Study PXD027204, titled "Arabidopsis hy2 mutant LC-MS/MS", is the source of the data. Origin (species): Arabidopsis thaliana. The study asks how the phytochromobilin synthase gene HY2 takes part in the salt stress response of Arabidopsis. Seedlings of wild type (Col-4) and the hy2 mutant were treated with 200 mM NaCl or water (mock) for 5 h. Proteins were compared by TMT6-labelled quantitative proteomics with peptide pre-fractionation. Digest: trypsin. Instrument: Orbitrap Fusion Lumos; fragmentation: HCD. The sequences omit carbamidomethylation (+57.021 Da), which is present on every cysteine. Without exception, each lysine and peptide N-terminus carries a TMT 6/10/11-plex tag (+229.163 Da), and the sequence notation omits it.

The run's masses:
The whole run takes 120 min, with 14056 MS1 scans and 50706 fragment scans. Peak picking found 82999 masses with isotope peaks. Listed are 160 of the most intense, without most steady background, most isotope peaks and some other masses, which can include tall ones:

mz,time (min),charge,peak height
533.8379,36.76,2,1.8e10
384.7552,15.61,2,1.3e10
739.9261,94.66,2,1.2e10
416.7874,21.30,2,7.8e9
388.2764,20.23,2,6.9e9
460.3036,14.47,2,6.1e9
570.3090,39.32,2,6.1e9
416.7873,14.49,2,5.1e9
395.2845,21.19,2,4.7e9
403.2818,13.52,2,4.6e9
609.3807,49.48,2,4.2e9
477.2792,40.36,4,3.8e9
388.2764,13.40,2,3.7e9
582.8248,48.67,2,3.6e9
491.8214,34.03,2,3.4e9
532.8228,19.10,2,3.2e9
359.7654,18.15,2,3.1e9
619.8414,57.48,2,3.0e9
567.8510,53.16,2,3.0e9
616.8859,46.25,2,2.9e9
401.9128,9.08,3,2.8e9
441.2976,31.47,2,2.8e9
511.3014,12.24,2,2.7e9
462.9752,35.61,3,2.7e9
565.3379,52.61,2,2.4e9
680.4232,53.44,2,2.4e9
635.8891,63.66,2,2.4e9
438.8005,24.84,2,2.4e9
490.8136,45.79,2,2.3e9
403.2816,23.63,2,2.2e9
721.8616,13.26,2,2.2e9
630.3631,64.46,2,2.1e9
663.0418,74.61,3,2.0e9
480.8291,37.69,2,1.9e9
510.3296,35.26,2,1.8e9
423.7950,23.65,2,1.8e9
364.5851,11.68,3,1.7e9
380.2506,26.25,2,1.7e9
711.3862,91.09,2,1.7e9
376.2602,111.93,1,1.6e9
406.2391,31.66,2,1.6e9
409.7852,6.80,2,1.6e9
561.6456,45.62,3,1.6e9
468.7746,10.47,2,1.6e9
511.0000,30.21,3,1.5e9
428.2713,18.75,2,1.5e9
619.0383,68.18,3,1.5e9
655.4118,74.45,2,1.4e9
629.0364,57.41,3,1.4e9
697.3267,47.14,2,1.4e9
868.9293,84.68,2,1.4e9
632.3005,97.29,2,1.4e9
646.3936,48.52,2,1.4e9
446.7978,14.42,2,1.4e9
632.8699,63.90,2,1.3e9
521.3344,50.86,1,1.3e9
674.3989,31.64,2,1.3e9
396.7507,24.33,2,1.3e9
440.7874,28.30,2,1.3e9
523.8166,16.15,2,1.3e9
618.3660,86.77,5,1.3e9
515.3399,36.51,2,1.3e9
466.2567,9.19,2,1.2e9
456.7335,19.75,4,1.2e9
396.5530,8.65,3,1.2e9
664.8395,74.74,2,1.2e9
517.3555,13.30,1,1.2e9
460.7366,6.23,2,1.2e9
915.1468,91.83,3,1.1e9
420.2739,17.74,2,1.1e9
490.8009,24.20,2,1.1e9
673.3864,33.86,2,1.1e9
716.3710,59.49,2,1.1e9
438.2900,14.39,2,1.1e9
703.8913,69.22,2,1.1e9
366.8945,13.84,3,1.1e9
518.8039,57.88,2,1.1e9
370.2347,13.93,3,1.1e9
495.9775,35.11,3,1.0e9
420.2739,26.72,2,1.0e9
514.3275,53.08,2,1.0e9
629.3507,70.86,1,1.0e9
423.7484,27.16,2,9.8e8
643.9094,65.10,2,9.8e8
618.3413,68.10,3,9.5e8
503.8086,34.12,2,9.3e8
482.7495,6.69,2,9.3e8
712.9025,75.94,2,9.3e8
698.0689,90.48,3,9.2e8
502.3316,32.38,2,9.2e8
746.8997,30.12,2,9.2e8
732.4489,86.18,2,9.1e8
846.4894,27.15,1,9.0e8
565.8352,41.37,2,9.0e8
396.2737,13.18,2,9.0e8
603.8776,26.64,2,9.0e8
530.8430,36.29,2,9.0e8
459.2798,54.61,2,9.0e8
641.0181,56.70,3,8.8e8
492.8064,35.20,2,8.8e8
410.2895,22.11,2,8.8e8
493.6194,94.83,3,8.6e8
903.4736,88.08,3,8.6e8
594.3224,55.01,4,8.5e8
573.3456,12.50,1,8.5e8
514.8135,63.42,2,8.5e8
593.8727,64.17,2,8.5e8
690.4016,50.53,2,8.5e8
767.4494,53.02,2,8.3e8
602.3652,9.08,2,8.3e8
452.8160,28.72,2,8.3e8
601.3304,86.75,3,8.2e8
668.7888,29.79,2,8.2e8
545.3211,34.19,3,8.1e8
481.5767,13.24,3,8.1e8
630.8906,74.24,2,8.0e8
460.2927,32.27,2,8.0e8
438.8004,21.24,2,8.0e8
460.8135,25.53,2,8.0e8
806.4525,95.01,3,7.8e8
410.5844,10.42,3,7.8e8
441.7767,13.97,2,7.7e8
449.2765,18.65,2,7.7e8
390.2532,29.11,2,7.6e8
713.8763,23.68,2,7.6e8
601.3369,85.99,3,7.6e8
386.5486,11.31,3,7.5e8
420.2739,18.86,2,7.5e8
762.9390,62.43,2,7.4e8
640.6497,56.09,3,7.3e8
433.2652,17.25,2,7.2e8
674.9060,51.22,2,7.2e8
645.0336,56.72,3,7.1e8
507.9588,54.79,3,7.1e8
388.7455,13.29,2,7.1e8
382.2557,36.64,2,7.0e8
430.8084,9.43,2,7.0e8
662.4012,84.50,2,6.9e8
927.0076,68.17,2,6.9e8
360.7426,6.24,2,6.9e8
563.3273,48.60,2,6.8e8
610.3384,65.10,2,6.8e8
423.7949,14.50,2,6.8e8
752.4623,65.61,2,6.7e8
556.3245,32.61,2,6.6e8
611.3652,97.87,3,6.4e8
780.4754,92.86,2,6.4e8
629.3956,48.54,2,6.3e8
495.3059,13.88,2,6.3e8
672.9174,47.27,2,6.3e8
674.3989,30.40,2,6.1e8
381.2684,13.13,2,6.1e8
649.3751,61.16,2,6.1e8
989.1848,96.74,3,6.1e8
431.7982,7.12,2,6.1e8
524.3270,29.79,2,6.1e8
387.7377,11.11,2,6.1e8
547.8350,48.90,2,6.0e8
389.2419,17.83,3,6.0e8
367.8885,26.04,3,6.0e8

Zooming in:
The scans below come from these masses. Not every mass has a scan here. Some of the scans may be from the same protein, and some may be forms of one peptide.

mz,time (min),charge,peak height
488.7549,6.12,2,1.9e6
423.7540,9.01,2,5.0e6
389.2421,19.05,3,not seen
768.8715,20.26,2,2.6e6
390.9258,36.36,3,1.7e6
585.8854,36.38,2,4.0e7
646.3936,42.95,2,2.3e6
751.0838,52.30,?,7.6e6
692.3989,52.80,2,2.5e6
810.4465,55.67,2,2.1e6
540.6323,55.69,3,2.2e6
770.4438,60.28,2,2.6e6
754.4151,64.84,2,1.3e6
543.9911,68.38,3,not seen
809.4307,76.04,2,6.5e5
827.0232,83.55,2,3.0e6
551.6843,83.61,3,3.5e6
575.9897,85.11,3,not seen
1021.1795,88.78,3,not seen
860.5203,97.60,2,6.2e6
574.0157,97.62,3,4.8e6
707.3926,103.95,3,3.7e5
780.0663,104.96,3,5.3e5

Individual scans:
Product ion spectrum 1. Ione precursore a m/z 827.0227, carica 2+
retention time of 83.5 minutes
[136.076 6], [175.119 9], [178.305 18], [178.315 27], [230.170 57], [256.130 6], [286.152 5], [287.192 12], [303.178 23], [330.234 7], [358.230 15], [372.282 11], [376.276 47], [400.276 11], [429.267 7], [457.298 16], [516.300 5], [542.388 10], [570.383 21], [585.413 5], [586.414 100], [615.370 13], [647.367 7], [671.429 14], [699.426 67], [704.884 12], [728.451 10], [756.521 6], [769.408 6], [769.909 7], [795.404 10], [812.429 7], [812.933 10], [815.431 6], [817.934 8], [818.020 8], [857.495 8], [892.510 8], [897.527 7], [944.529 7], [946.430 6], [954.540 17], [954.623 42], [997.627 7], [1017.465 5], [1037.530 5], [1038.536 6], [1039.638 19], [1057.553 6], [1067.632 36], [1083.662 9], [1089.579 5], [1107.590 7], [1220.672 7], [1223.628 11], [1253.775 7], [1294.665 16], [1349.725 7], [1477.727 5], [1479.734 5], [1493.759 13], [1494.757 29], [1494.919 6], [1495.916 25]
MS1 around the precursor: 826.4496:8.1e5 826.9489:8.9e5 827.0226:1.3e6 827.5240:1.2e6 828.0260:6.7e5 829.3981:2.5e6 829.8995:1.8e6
Suggested sequence: GLGLEPTGIPIK - 99%
Source protein: RuvB-like protein 1 (RIN1, Q9FMR9)
Annotated peaks:
cleaved tag 230.17
PTG internal 256.13
b1+ 287.19
a2+ 372.28
y1+ 376.28
b2+ 400.28
b3+ 457.30
a4+ 542.39
b4+ 570.38
y3+ 586.41
a5+ 671.43
b5+ 699.43
y5+ 756.52
parent-H2O++ 818.02
b7+ 897.53
b8+ 954.54
y7+ 954.62
a9+ 1039.64
b9+ 1067.63
y8+ 1083.66
y10+ 1253.78
Likely interfering peptide: QASVLESYLEQR/2 at m/z 826.45, with y1+ 175.12, y2+ 303.18, b2+ 429.27, b3+ 516.30, b4+ 615.37, b5+ 728.45, y6+ 795.40, b6+ 857.50, b7+ 944.53, y8+ 1037.53, b8+ 1107.59, b9+ 1220.67, y10+ 1223.63, y11+ 1294.67, b10+ 1349.73

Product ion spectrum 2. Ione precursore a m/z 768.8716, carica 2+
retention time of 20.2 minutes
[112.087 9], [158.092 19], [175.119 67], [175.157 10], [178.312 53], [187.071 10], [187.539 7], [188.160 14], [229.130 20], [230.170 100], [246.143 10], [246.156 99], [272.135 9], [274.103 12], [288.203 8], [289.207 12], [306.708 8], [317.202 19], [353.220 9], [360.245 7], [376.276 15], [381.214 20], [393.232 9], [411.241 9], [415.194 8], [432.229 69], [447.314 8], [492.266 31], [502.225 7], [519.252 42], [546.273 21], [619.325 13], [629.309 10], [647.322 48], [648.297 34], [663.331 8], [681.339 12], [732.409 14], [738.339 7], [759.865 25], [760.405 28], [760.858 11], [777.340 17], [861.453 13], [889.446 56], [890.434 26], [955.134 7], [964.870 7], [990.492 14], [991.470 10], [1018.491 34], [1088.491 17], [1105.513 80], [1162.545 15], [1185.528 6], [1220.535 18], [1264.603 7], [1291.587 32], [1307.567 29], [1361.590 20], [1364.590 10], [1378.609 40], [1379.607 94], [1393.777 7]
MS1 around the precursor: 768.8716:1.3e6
Suggested sequence: SDNTLEESGEAR - 99%
Source protein: Guanine nucleotide exchange factor SPIKE 1 (SPK1, Q8SAB7)
Annotated peaks:
immonium R-NH3 112.09
y1-NH3+ 158.09
y1+ 175.12
GE internal 187.07
y2-NH3+ 229.13
cleaved tag 230.17
y2+ 246.16
ESG internal 274.10
a1+ 289.21
b1+ 317.20
y4-NH3+ 415.19
b2+ 432.23
y5-NH3+ 502.23
y5+ 519.25
b3+ 546.27
a4+ 619.33
b4-H2O+ 629.31
b4+ 647.32
y6+ 648.30
a5+ 732.41
parent-H2O++ 759.87
b5+ 760.41
y7+ 777.34
a6+ 861.45
b6+ 889.45
a7+ 990.49
y9+ 991.47
b7+ 1018.49
b8-NH3+ 1088.49
b8+ 1105.51
b9+ 1162.55
y11+ 1220.54
b10+ 1291.59

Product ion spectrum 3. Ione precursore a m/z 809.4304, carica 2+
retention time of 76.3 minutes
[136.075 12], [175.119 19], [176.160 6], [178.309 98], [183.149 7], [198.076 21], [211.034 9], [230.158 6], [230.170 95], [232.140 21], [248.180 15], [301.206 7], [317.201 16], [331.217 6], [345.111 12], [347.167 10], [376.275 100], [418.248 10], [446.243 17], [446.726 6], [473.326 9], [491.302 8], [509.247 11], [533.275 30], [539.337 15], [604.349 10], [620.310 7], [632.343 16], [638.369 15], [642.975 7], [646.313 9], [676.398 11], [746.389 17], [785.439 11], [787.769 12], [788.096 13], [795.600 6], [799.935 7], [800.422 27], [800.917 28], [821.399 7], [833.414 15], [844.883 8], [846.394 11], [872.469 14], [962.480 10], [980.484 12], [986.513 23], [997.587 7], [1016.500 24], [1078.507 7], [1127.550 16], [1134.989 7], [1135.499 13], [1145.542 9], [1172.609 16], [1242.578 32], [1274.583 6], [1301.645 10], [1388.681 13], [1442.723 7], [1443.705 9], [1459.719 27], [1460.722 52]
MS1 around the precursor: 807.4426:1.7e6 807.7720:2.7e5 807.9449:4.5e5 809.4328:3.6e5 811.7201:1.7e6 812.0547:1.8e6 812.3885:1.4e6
Suggested sequence: SESVNSFFDK - 99%
Source protein: Protein FAR-RED IMPAIRED RESPONSE 1 (FAR1, Q9SWG3)
Annotated peaks:
cleaved tag 230.17
b1+ 317.20
y1+ 376.28
a2+ 418.25
b2+ 446.24
y2+ 491.30
b3+ 533.28
a4+ 604.35
b4+ 632.34
y3+ 638.37
b5+ 746.39
y4+ 785.44
parent-H2O++ 800.42
parent-NH3++ 800.92
b6+ 833.41
y5+ 872.47
b7-H2O+ 962.48
b7+ 980.48
y6+ 986.51
b8+ 1127.55
y8+ 1172.61
b9+ 1242.58
y9+ 1301.65

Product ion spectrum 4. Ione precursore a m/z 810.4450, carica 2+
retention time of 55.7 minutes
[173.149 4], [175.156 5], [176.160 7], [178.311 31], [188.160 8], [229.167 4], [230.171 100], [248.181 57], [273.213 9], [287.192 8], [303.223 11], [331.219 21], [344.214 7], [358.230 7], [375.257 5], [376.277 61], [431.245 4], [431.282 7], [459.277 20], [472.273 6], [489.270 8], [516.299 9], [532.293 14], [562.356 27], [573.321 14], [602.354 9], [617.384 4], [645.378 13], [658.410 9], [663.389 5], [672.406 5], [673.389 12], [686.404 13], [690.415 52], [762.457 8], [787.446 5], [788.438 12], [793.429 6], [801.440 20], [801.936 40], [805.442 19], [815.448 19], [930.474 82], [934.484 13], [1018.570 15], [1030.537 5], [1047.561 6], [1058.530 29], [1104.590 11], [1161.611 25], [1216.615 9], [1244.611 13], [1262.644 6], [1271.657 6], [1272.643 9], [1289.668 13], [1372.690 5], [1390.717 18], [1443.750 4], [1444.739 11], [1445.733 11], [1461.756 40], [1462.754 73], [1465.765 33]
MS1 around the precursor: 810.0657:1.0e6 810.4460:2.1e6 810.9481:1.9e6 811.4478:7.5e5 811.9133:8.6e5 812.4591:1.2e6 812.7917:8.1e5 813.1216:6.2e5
Suggested sequence: TQGGLEDQWK - 99%
Source protein: Guanine nucleotide exchange factor SPIKE 1 (SPK1, Q8SAB7)
Annotated peaks:
cleaved tag 230.17
a1+ 303.22
b1+ 331.22
y1+ 376.28
a2+ 431.28
b2+ 459.28
b3+ 516.30
y2+ 562.36
b4+ 573.32
a5+ 658.41
y3-H2O+ 672.41
y3-NH3+ 673.39
b5+ 686.40
y3+ 690.42
parent-H2O++ 801.44
parent-NH3++ 801.94
y4+ 805.44
b6+ 815.45
b7+ 930.47
y5+ 934.48
y6-NH3+ 1030.54
y6+ 1047.56
b8+ 1058.53
y7+ 1104.59
y8+ 1161.61
a9+ 1216.62
b9+ 1244.61
y9-H2O+ 1271.66
y9-NH3+ 1272.64
y9+ 1289.67

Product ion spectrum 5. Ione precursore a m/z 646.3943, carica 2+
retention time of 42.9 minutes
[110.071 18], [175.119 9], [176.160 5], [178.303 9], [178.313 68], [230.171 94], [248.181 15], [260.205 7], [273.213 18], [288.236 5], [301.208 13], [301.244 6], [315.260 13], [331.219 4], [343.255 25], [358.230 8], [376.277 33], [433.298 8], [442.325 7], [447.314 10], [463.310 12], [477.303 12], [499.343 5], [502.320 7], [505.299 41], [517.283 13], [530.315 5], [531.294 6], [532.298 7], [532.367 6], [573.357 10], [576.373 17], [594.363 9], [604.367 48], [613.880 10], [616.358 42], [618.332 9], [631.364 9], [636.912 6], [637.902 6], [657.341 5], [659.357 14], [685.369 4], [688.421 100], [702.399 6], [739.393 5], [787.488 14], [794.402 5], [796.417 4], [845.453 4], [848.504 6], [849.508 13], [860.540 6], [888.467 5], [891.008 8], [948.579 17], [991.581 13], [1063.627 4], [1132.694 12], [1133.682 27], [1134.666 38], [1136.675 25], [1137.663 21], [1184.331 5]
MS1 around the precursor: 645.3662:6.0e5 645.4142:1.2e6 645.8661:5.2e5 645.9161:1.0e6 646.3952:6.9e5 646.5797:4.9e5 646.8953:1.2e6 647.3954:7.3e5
Suggested sequence: AGFVPQSK - 99%
Source protein: Transducin family protein / WD-40 repeat family protein (At3g33530, F4JCM7)
Annotated peaks:
cleaved tag 230.17
a1+ 273.21
b1+ 301.21
b2+ 358.23
y1+ 376.28
y2+ 463.31
a3+ 477.30
b3+ 505.30
y3-H2O+ 573.36
a4+ 576.37
b4+ 604.37
y4+ 688.42
y5+ 787.49
y7+ 991.58

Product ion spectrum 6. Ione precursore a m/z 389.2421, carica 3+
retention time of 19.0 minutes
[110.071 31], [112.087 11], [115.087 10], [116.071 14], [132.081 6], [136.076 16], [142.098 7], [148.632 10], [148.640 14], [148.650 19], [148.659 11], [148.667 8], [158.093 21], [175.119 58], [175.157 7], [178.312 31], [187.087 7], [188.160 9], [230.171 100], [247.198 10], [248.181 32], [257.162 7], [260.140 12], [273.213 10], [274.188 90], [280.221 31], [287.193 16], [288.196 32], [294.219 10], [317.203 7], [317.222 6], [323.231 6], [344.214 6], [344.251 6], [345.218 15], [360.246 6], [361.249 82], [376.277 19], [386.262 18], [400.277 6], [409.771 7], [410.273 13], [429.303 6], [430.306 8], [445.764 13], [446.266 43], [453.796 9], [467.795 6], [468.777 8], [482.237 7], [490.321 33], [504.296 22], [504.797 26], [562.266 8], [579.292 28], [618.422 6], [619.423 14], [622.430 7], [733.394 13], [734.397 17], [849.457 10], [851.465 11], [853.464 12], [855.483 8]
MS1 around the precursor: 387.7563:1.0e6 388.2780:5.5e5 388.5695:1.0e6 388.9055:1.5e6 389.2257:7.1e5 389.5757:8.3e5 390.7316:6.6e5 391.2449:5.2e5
Suggested sequence: no confident match

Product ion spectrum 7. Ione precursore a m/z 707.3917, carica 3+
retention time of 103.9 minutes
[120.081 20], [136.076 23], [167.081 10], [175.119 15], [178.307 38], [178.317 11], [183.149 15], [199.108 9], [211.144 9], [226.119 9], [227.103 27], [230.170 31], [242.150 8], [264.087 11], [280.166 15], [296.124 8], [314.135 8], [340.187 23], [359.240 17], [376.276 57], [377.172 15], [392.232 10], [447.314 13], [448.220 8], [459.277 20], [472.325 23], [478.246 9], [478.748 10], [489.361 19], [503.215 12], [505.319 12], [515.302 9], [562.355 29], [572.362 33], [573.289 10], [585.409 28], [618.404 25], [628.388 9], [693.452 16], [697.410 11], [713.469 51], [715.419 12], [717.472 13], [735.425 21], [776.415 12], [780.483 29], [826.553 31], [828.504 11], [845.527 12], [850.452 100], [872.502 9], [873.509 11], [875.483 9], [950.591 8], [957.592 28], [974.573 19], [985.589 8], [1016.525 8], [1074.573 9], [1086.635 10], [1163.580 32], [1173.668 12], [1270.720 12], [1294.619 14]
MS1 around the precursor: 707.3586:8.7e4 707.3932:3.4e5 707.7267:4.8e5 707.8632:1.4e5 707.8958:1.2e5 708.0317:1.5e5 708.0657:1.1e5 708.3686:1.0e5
Suggested sequence: TQIYDPSEMIQIIAIR - 99%
Source protein: RuvB-like protein 1 (RIN1, Q9FMR9)
Annotated peaks:
immonium Y 136.08
y1+ 175.12
cleaved tag 230.17
QI internal 242.15
PSE-H2O internal 296.12
PSE internal 314.14
y3+ 359.24
b2+ 459.28
y4+ 472.33
b3+ 572.36
y5+ 585.41
y6+ 713.47
b4+ 735.43
y7+ 826.55
b5+ 850.45
y8+ 957.59
b7-H2O+ 1016.53
y9+ 1086.64
b8+ 1163.58
y10+ 1173.67
y11+ 1270.72
b9+ 1294.62

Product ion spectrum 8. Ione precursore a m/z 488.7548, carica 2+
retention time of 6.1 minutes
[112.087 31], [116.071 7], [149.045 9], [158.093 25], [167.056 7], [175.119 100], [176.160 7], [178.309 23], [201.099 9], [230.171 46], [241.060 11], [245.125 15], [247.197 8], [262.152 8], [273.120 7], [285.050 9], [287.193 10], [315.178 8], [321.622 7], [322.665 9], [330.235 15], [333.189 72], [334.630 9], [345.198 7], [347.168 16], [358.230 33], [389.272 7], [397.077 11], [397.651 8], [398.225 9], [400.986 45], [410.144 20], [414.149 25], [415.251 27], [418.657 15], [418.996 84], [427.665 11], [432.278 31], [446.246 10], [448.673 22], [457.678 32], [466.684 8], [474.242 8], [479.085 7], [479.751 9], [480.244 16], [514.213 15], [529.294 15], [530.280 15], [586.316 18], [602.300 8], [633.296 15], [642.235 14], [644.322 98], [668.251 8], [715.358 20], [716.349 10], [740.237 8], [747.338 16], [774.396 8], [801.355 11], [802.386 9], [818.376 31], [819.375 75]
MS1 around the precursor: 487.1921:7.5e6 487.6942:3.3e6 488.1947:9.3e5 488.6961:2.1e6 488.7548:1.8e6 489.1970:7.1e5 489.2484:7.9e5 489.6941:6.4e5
Suggested sequence: GQNDASR - 80%
Source protein: 25.3 kDa vesicle transport protein SEC22-1 (SEC221, Q94AU2), if the peptide is right
Annotated peaks:
immonium R-NH3 112.09
y1-NH3+ 158.09
y1+ 175.12
cleaved tag 230.17
y2-NH3+ 245.13
y2+ 262.15
y5-NH3++ 273.12
b1+ 287.19
y3-H2O+ 315.18
y3+ 333.19
b2-NH3+ 398.23
b2+ 415.25
parent-H2O++ 479.75
parent-NH3++ 480.24
b3+ 529.29
b4+ 644.32
b5+ 715.36
a6+ 774.40
b6+ 802.39

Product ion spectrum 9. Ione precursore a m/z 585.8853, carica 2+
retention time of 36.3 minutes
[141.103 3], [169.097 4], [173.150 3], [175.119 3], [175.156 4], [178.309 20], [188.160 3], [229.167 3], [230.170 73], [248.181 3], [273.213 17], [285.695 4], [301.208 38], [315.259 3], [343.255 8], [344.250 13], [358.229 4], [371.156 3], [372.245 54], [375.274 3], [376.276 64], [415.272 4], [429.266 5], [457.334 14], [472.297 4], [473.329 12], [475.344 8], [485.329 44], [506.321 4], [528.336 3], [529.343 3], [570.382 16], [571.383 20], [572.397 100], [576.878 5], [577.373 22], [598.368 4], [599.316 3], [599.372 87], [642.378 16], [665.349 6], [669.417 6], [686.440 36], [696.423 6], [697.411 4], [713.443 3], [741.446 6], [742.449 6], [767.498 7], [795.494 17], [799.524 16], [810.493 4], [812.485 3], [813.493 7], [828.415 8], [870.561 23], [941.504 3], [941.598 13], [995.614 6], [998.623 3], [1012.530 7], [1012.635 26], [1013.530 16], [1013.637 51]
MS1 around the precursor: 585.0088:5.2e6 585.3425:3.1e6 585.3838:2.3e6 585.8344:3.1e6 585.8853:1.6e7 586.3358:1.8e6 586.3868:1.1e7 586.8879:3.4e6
Suggested sequence: AALNPVK - 99%
Source protein: SH3 domain-containing protein (TASH3, F4IL68)
Annotated peaks:
cleaved tag 230.17
a1+ 273.21
b1+ 301.21
a2+ 344.25
b2+ 372.25
y1+ 376.28
a3+ 457.33
y2+ 475.34
b3+ 485.33
y3+ 572.40
parent-H2O++ 576.88
parent-NH3++ 577.37
b4+ 599.37
y4-NH3+ 669.42
y4+ 686.44
b5+ 696.42
a6+ 767.50
b6+ 795.49
y5+ 799.52
y6+ 870.56

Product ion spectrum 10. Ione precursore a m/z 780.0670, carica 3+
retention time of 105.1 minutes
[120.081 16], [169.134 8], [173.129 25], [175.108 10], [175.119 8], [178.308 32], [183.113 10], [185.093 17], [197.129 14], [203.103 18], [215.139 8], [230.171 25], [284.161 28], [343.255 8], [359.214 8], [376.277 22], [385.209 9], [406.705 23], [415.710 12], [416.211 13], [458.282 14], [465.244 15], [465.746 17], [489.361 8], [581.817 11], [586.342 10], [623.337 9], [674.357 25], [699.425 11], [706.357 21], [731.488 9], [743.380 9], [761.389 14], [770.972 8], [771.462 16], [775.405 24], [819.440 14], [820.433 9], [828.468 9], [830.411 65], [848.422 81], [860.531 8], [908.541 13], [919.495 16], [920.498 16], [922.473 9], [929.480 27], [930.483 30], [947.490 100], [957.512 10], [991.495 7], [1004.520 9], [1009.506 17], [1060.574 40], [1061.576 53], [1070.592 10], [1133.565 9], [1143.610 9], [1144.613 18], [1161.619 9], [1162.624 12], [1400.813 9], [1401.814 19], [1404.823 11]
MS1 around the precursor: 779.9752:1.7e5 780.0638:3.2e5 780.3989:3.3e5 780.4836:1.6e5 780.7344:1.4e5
Suggested sequence: SESLEFSPVENAIGMIETR - 90%
Source protein: Guanine nucleotide exchange factor SPIKE 1 (SPK1, Q8SAB7)
Annotated peaks:
immonium F 120.08
y1+ 175.12
cleaved tag 230.17
y6+ 706.36
b5+ 775.41
y7+ 819.44
b6+ 922.47
b7-H2O+ 991.50
y9+ 1004.52
b7+ 1009.51
y10+ 1133.57
Likely interfering peptide: ENLIEELLK/2 at m/z 779.98, with y1+ 376.28, y2+ 489.36, b3+ 586.34, b4+ 699.43, y4+ 731.49, b5+ 828.47, y5+ 860.53, b6+ 957.51, b7+ 1070.59

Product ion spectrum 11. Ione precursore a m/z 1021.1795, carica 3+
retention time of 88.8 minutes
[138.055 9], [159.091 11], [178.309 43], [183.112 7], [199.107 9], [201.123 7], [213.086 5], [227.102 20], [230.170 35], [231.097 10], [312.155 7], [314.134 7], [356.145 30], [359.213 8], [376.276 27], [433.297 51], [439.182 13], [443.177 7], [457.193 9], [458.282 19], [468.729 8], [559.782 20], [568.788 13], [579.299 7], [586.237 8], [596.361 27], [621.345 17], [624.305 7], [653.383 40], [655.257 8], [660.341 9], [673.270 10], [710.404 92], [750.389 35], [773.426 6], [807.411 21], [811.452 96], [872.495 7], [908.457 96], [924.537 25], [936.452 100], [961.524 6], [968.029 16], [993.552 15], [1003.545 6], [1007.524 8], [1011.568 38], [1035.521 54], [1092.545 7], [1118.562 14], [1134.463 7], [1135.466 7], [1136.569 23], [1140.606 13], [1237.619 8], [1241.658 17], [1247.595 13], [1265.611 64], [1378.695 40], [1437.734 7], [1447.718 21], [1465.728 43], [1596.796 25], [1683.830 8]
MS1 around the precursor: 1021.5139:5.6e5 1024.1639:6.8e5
Suggested sequence: EVYEGEVTELSPEETESLTGGYGK - 99%
Source protein: RuvB-like protein 1 (RIN1, Q9FMR9)
Annotated peaks:
VT-H2O internal 183.11
PE-CO internal 199.11
VT internal 201.12
TE-H2O internal 213.09
PE internal 227.10
cleaved tag 230.17
TE internal 231.10
SPE internal 314.13
PEE internal 356.15
b1+ 359.21
y1+ 376.28
y2+ 433.30
SPEE internal 443.18
PEET internal 457.19
b2+ 458.28
PEETE internal 586.24
y3+ 596.36
b3+ 621.35
y4+ 653.38
PEETES internal 673.27
y5+ 710.40
b4+ 750.39
b5+ 807.41
y6+ 811.45
a6+ 908.46
y7+ 924.54
b6+ 936.45
y8-H2O+ 993.55
a7+ 1007.52
y8+ 1011.57
b7+ 1035.52
b8-H2O+ 1118.56
b8+ 1136.57
y9+ 1140.61
a9+ 1237.62
y10+ 1241.66
b9-H2O+ 1247.60
b9+ 1265.61
b10+ 1378.70
a11+ 1437.73
b11-H2O+ 1447.72
b11+ 1465.73
y13+ 1596.80
y14+ 1683.83

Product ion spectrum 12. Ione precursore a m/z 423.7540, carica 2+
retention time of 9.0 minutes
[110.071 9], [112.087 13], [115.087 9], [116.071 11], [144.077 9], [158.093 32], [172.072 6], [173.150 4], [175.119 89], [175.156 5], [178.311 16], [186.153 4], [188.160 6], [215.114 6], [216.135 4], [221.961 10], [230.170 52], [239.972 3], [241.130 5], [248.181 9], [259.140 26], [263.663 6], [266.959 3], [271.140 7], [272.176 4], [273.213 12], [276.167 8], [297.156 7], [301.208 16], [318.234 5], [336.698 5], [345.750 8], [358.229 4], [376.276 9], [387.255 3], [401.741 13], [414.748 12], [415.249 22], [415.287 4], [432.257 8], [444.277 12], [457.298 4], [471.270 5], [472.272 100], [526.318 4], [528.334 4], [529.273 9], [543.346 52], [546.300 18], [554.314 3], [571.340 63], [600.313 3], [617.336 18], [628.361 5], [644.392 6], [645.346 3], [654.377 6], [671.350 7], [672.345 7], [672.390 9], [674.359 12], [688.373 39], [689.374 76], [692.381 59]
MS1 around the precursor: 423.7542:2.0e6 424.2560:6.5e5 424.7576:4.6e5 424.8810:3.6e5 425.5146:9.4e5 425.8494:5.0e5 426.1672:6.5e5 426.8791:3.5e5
Suggested sequence: AGGGVTR - 98%
Source protein: SH3 domain-containing protein (TASH3, F4IL68)
Annotated peaks:
immonium R-NH3 112.09
y1-NH3+ 158.09
GGG internal 172.07
y1+ 175.12
cleaved tag 230.17
y2-NH3+ 259.14
GGGV internal 271.14
a1+ 273.21
y2+ 276.17
b1+ 301.21
b2+ 358.23
a3+ 387.26
parent-H2O++ 414.75
b3+ 415.25
y4+ 432.26
a4+ 444.28
y5-H2O+ 471.27
b4+ 472.27
y6-NH3+ 529.27
a5+ 543.35
y6+ 546.30
b5+ 571.34
a6+ 644.39
b6-H2O+ 654.38
b6+ 672.39

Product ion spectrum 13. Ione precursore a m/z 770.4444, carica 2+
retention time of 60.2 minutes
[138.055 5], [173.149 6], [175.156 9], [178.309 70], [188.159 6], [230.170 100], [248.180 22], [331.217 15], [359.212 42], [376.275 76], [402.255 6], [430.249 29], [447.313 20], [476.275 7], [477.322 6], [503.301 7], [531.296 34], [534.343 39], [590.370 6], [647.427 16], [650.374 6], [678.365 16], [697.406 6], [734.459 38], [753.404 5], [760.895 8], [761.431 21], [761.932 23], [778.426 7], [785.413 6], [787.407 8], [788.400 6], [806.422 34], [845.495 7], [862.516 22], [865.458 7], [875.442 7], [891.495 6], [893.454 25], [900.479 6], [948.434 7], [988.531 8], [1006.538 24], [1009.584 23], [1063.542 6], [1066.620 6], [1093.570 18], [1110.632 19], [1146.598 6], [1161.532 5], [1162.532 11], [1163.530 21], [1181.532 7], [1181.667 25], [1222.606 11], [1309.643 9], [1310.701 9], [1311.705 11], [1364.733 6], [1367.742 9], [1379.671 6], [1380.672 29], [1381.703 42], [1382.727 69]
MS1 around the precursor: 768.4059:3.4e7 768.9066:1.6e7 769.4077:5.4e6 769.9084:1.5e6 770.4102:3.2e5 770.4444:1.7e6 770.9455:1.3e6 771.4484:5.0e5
Suggested sequence: EATFQSLSAK - 99%
Source protein: TIP41-like protein (TIP41L, Q8VXY4)
Annotated peaks:
cleaved tag 230.17
a1+ 331.22
b1+ 359.21
y1+ 376.28
a2+ 402.26
b2+ 430.25
y2+ 447.31
a3+ 503.30
b3+ 531.30
y3+ 534.34
y4+ 647.43
b4+ 678.37
y5+ 734.46
parent-H2O++ 761.43
parent-NH3++ 761.93
a5+ 778.43
b5+ 806.42
y6-NH3+ 845.50
y6+ 862.52
a6+ 865.46
b6-H2O+ 875.44
b6+ 893.45
b7-H2O+ 988.53
b7+ 1006.54
y7+ 1009.58
b8+ 1093.57
y8+ 1110.63
b9-H2O+ 1146.60
y9+ 1181.67

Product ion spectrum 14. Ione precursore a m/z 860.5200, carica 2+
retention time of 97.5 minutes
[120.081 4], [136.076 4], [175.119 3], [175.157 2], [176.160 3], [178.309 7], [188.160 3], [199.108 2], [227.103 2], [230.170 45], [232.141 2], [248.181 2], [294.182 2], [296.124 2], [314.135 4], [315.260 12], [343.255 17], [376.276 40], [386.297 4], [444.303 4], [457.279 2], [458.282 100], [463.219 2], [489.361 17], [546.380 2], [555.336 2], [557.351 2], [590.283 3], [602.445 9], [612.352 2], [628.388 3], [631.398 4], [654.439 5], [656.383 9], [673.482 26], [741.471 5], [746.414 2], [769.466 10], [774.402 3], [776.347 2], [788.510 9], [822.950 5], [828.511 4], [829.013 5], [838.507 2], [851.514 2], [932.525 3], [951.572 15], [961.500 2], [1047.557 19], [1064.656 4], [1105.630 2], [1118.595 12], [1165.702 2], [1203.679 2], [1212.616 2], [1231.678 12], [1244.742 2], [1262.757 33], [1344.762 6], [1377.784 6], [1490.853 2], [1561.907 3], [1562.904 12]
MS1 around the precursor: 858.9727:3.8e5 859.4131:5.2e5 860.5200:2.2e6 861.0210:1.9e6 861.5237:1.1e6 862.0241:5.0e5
Suggested sequence: LDPTIYDALIK - 99%
Source protein: RuvB-like protein 1 (RIN1, Q9FMR9)
Annotated peaks:
immonium Y 136.08
PT internal 199.11
cleaved tag 230.17
DPT-H2O internal 296.12
DPT internal 314.14
a1+ 315.26
b1+ 343.26
y1+ 376.28
b2+ 458.28
IYDA internal 463.22
y2+ 489.36
b3+ 555.34
PTIYD internal 590.28
y3+ 602.45
a4+ 628.39
b4+ 656.38
y4+ 673.48
a5+ 741.47
b5+ 769.47
y5+ 788.51
parent-H2O++ 851.51
b6+ 932.53
y6+ 951.57
b7+ 1047.56
y7+ 1064.66
b8+ 1118.60
y8+ 1165.70
a9+ 1203.68
b9+ 1231.68
y9-H2O+ 1244.74
y9+ 1262.76
b10+ 1344.76
y10+ 1377.78

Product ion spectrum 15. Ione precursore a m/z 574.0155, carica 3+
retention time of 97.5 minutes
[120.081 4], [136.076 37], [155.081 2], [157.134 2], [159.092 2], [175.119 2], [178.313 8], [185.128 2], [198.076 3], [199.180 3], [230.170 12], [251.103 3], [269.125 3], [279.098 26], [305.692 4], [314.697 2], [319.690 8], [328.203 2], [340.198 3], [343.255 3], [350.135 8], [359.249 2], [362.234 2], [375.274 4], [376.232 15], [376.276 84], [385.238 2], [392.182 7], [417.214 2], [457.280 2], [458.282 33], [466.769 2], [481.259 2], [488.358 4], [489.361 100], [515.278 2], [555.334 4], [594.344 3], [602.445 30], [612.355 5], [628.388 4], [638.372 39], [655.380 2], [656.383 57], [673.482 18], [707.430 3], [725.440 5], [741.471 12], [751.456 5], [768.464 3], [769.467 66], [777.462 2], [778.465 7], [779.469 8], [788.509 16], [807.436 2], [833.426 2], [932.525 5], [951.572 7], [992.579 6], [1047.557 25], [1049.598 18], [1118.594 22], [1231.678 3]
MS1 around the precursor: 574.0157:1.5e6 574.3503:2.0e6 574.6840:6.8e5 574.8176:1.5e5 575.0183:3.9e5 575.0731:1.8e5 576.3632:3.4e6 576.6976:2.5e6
Same neutral mass as scan 14, at another charge and at about the same time. The peaks in common include scan 14's b8+, b9+, y1+, y2+, y3+, y4+, y5+ and y6+.
Suggested sequence: LDPTIYDALIK - 99%
Source protein: RuvB-like protein 1 (RIN1, Q9FMR9)
Annotated peaks:
immonium Y 136.08
AL-CO internal 157.13
AL internal 185.13
cleaved tag 230.17
YD-CO internal 251.10
YD internal 279.10
b1+ 343.26
YDA internal 350.14
y1-NH3+ 359.25
y1+ 376.28
IYD internal 392.18
b2+ 458.28
y2+ 489.36
b3+ 555.33
y3+ 602.45
a4+ 628.39
b4-H2O+ 638.37
b4+ 656.38
y4+ 673.48
a5+ 741.47
b5-H2O+ 751.46
b5+ 769.47
y5+ 788.51
b6+ 932.53
y6+ 951.57
b7+ 1047.56
b8+ 1118.59
b9+ 1231.68

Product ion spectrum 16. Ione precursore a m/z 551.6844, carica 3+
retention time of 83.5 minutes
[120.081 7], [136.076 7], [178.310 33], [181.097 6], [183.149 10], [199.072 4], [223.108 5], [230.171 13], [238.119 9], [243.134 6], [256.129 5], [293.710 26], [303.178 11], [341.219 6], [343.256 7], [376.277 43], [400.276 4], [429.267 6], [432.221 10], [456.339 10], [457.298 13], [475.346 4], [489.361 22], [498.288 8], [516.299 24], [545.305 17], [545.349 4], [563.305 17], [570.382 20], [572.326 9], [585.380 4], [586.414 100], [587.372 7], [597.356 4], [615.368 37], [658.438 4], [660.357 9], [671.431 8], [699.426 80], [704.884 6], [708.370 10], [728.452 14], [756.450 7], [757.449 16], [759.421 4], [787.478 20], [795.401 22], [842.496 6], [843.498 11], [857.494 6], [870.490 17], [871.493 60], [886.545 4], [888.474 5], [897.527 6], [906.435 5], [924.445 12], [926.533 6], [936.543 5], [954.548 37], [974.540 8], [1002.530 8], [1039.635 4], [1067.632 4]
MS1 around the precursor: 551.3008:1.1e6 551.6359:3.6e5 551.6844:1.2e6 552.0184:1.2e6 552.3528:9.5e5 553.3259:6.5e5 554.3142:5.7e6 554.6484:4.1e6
Same neutral mass as scan 1, in a different charge state and at about the same time. Shared peaks include that scan's b3+, b4+, b5+, b7+, b8+, b9+, y1+ and y3+.
Suggested sequence: GLGLEPTGIPIK - 99%
Source protein: RuvB-like protein 1 (RIN1, Q9FMR9)
Annotated peaks:
cleaved tag 230.17
PTG-H2O internal 238.12
PTG internal 256.13
y3++ 293.71
y1+ 376.28
b2+ 400.28
b3+ 457.30
y2+ 489.36
b4+ 570.38
y3+ 586.41
a5+ 671.43
b5+ 699.43
b7+ 897.53
b8-H2O+ 936.54
b8+ 954.55
a9+ 1039.64
b9+ 1067.63
Likely interfering peptide: QASVLESYLEQR/3 at m/z 551.30, with y2+ 303.18, b2+ 429.27, y3+ 432.22, b3+ 516.30, y4+ 545.31, b4+ 615.37, y5+ 708.37, b5+ 728.45, y6+ 795.40, b6+ 857.49, y7+ 924.45

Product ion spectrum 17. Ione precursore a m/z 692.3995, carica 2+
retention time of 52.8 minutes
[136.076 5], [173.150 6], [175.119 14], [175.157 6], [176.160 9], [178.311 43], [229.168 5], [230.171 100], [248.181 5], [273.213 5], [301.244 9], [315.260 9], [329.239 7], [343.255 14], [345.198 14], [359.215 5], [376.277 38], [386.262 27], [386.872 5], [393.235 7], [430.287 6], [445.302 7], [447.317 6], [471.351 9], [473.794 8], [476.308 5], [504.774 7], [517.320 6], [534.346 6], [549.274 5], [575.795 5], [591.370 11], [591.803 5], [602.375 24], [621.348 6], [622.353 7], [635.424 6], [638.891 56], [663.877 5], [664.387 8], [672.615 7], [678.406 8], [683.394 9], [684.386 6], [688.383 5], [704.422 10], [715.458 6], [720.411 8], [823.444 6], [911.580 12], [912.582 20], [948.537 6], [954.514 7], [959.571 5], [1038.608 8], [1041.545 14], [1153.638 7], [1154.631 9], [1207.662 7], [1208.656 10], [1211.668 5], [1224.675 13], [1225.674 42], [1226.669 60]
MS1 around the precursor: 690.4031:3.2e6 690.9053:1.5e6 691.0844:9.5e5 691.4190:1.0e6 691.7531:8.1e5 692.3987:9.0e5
Suggested sequence: ISSFEGSAK - 99%
Source protein: U-box domain-containing protein 43 (PUB43, Q9SFX2) (or a close relative)
Annotated peaks:
cleaved tag 230.17
a1+ 315.26
b1+ 343.26
y1+ 376.28
b2+ 430.29
y2+ 447.32
b3+ 517.32
y3+ 534.35
y4+ 591.37
b4+ 664.39
parent-H2O++ 683.39
y5+ 720.41
y7+ 954.51
y8+ 1041.55

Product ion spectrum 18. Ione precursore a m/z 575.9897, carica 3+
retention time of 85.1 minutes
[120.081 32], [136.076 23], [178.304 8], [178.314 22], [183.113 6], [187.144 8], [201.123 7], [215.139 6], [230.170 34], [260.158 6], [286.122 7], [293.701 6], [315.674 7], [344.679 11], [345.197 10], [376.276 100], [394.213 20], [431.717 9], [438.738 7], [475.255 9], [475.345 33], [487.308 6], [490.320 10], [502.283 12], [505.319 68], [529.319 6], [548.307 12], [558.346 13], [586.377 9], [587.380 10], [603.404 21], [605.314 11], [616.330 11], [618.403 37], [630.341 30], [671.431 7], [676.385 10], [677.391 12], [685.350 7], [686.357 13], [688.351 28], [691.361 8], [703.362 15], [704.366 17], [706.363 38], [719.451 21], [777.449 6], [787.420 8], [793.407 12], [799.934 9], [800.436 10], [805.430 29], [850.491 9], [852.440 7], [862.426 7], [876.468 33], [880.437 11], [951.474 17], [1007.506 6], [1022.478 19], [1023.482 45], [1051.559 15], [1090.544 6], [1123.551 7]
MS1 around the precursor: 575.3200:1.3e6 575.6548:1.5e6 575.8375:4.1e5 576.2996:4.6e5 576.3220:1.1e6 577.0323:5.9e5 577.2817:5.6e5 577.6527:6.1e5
Suggested sequence: DPYTVAMTLEK - 99%
Source protein: SH3 domain-containing protein (TASH3, F4IL68)
Annotated peaks:
immonium Y 136.08
TV-H2O internal 183.11
TL-CO internal 187.14
TV internal 201.12
TL internal 215.14
cleaved tag 230.17
b1+ 345.20
y1+ 376.28
y2-H2O+ 487.31
y2+ 505.32
b3+ 605.31
y3+ 618.40
b4-H2O+ 688.35
b4+ 706.36
y4+ 719.45
b5-H2O+ 787.42
b5+ 805.43
y5+ 850.49
b6+ 876.47
b7+ 1007.51
b8-H2O+ 1090.54
Likely interfering peptide: AWESFGDVQVK/3 at m/z 575.32, with y2+ 475.35, y3+ 603.40, b3+ 616.33, b4+ 703.36, b7+ 1022.48

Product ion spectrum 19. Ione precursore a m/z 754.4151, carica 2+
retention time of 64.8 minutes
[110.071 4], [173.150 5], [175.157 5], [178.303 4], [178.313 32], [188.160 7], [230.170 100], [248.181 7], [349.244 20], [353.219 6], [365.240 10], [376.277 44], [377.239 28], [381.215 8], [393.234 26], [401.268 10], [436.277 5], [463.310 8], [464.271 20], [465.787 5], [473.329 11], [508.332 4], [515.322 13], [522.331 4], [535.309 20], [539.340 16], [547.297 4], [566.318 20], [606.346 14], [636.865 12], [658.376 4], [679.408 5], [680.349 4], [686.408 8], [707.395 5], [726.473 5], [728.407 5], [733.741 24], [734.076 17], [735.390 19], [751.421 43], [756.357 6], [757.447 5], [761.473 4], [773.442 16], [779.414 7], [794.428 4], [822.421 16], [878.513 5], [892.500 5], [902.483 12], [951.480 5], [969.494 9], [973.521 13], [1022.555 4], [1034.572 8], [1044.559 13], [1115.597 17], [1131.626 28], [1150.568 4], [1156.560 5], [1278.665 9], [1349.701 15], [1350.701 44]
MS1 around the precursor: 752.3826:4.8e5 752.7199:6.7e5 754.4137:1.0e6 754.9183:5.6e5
Suggested sequence: YAAAESFYK - 99%
Source protein: Guanine nucleotide exchange factor SPIKE 1 (SPK1, Q8SAB7)
Annotated peaks:
cleaved tag 230.17
a1+ 365.24
y1+ 376.28
b1+ 393.23
a2+ 436.28
b2+ 464.27
b3+ 535.31
y2+ 539.34
b4+ 606.35
y3+ 686.41
a5+ 707.40
b5+ 735.39
y4+ 773.44
a6+ 794.43
b6+ 822.42
y5+ 902.48
b7-H2O+ 951.48
b7+ 969.49
y6+ 973.52
y7+ 1044.56
y8+ 1115.60
Likely interfering peptide: FPPSVPYDK/2 at m/z 754.43, with b4+ 658.38, y4+ 751.42, b5+ 757.45, y7+ 1034.57, y8+ 1131.63

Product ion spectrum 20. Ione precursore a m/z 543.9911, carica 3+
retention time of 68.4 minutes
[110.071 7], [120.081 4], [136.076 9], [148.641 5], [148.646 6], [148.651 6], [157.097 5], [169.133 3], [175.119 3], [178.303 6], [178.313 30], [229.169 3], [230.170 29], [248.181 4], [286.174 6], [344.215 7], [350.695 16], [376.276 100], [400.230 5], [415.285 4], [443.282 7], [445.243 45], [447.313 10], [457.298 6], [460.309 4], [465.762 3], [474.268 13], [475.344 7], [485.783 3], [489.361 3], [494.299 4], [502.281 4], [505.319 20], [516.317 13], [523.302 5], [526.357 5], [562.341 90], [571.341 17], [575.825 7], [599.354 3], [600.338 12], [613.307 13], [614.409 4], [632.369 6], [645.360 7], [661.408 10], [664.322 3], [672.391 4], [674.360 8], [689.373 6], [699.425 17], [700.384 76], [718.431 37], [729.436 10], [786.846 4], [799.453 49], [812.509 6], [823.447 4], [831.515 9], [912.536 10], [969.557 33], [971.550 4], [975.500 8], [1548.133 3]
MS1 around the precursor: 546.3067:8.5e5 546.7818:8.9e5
Suggested sequence: NVQEVLGVGEK - 99%
Source protein: 25.3 kDa vesicle transport protein SEC22-1 (SEC221, Q94AU2)
Annotated peaks:
GV internal 157.10
cleaved tag 230.17
b1+ 344.22
y1+ 376.28
a2+ 415.29
b2+ 443.28
y2+ 505.32
y3+ 562.34
b3+ 571.34
y4+ 661.41
a4+ 672.39
b4+ 700.38
y5+ 718.43
b5+ 799.45
y6+ 831.52
b6+ 912.54
b7+ 969.56

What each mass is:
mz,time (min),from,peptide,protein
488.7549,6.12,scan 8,GQNDASR (uncertain),"SEC221, if the peptide is right"
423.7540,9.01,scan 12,AGGGVTR,TASH3
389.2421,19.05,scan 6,unassigned,-
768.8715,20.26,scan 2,SDNTLEESGEAR,SPK1
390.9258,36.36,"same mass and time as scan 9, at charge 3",AALNPVK,TASH3
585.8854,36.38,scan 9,AALNPVK,TASH3
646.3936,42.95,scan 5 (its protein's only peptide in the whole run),AGFVPQSK,Transducin family protein / WD-40 repeat family protein (F4JCM7) (rests on one peptide)
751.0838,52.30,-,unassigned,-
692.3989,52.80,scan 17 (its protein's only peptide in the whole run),ISSFEGSAK,PUB43 (or a close relative) (rests on one peptide)
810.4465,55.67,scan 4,TQGGLEDQWK,SPK1
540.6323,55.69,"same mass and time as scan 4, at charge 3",TQGGLEDQWK,SPK1
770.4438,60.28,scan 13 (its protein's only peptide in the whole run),EATFQSLSAK,TIP41L (rests on one peptide)
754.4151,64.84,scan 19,YAAAESFYK,SPK1
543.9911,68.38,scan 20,NVQEVLGVGEK,SEC221
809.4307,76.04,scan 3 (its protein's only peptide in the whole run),SESVNSFFDK,FAR1 (rests on one peptide)
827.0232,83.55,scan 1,GLGLEPTGIPIK,RIN1
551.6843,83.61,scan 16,GLGLEPTGIPIK,RIN1
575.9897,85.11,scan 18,DPYTVAMTLEK,TASH3
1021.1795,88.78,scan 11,EVYEGEVTELSPEETESLTGGYGK,RIN1
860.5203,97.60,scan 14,LDPTIYDALIK,RIN1
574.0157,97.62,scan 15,LDPTIYDALIK,RIN1
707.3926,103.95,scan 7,TQIYDPSEMIQIIAIR,RIN1
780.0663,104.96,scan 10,SESLEFSPVENAIGMIETR,SPK1

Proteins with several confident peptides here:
- Scans 1, 7, 11, 14, 15 and 16: 4 peptides of RuvB-like protein 1 (RIN1, Q9FMR9). These scans cover residues 26-37, 132-155, 175-185 and 365-380 of its 458 residues.
- Scans 2, 4, 10 and 19: 4 peptides of Guanine nucleotide exchange factor SPIKE 1 (SPK1, Q8SAB7). These scans cover residues 1282-1293, 1368-1376, 1660-1669 and 1692-1710 of its 1830 residues.
- Scans 9, 12 and 18: 3 peptides of SH3 domain-containing protein (TASH3, F4IL68). These scans cover residues 80-86, 196-202 and 337-347 of its 1198 residues.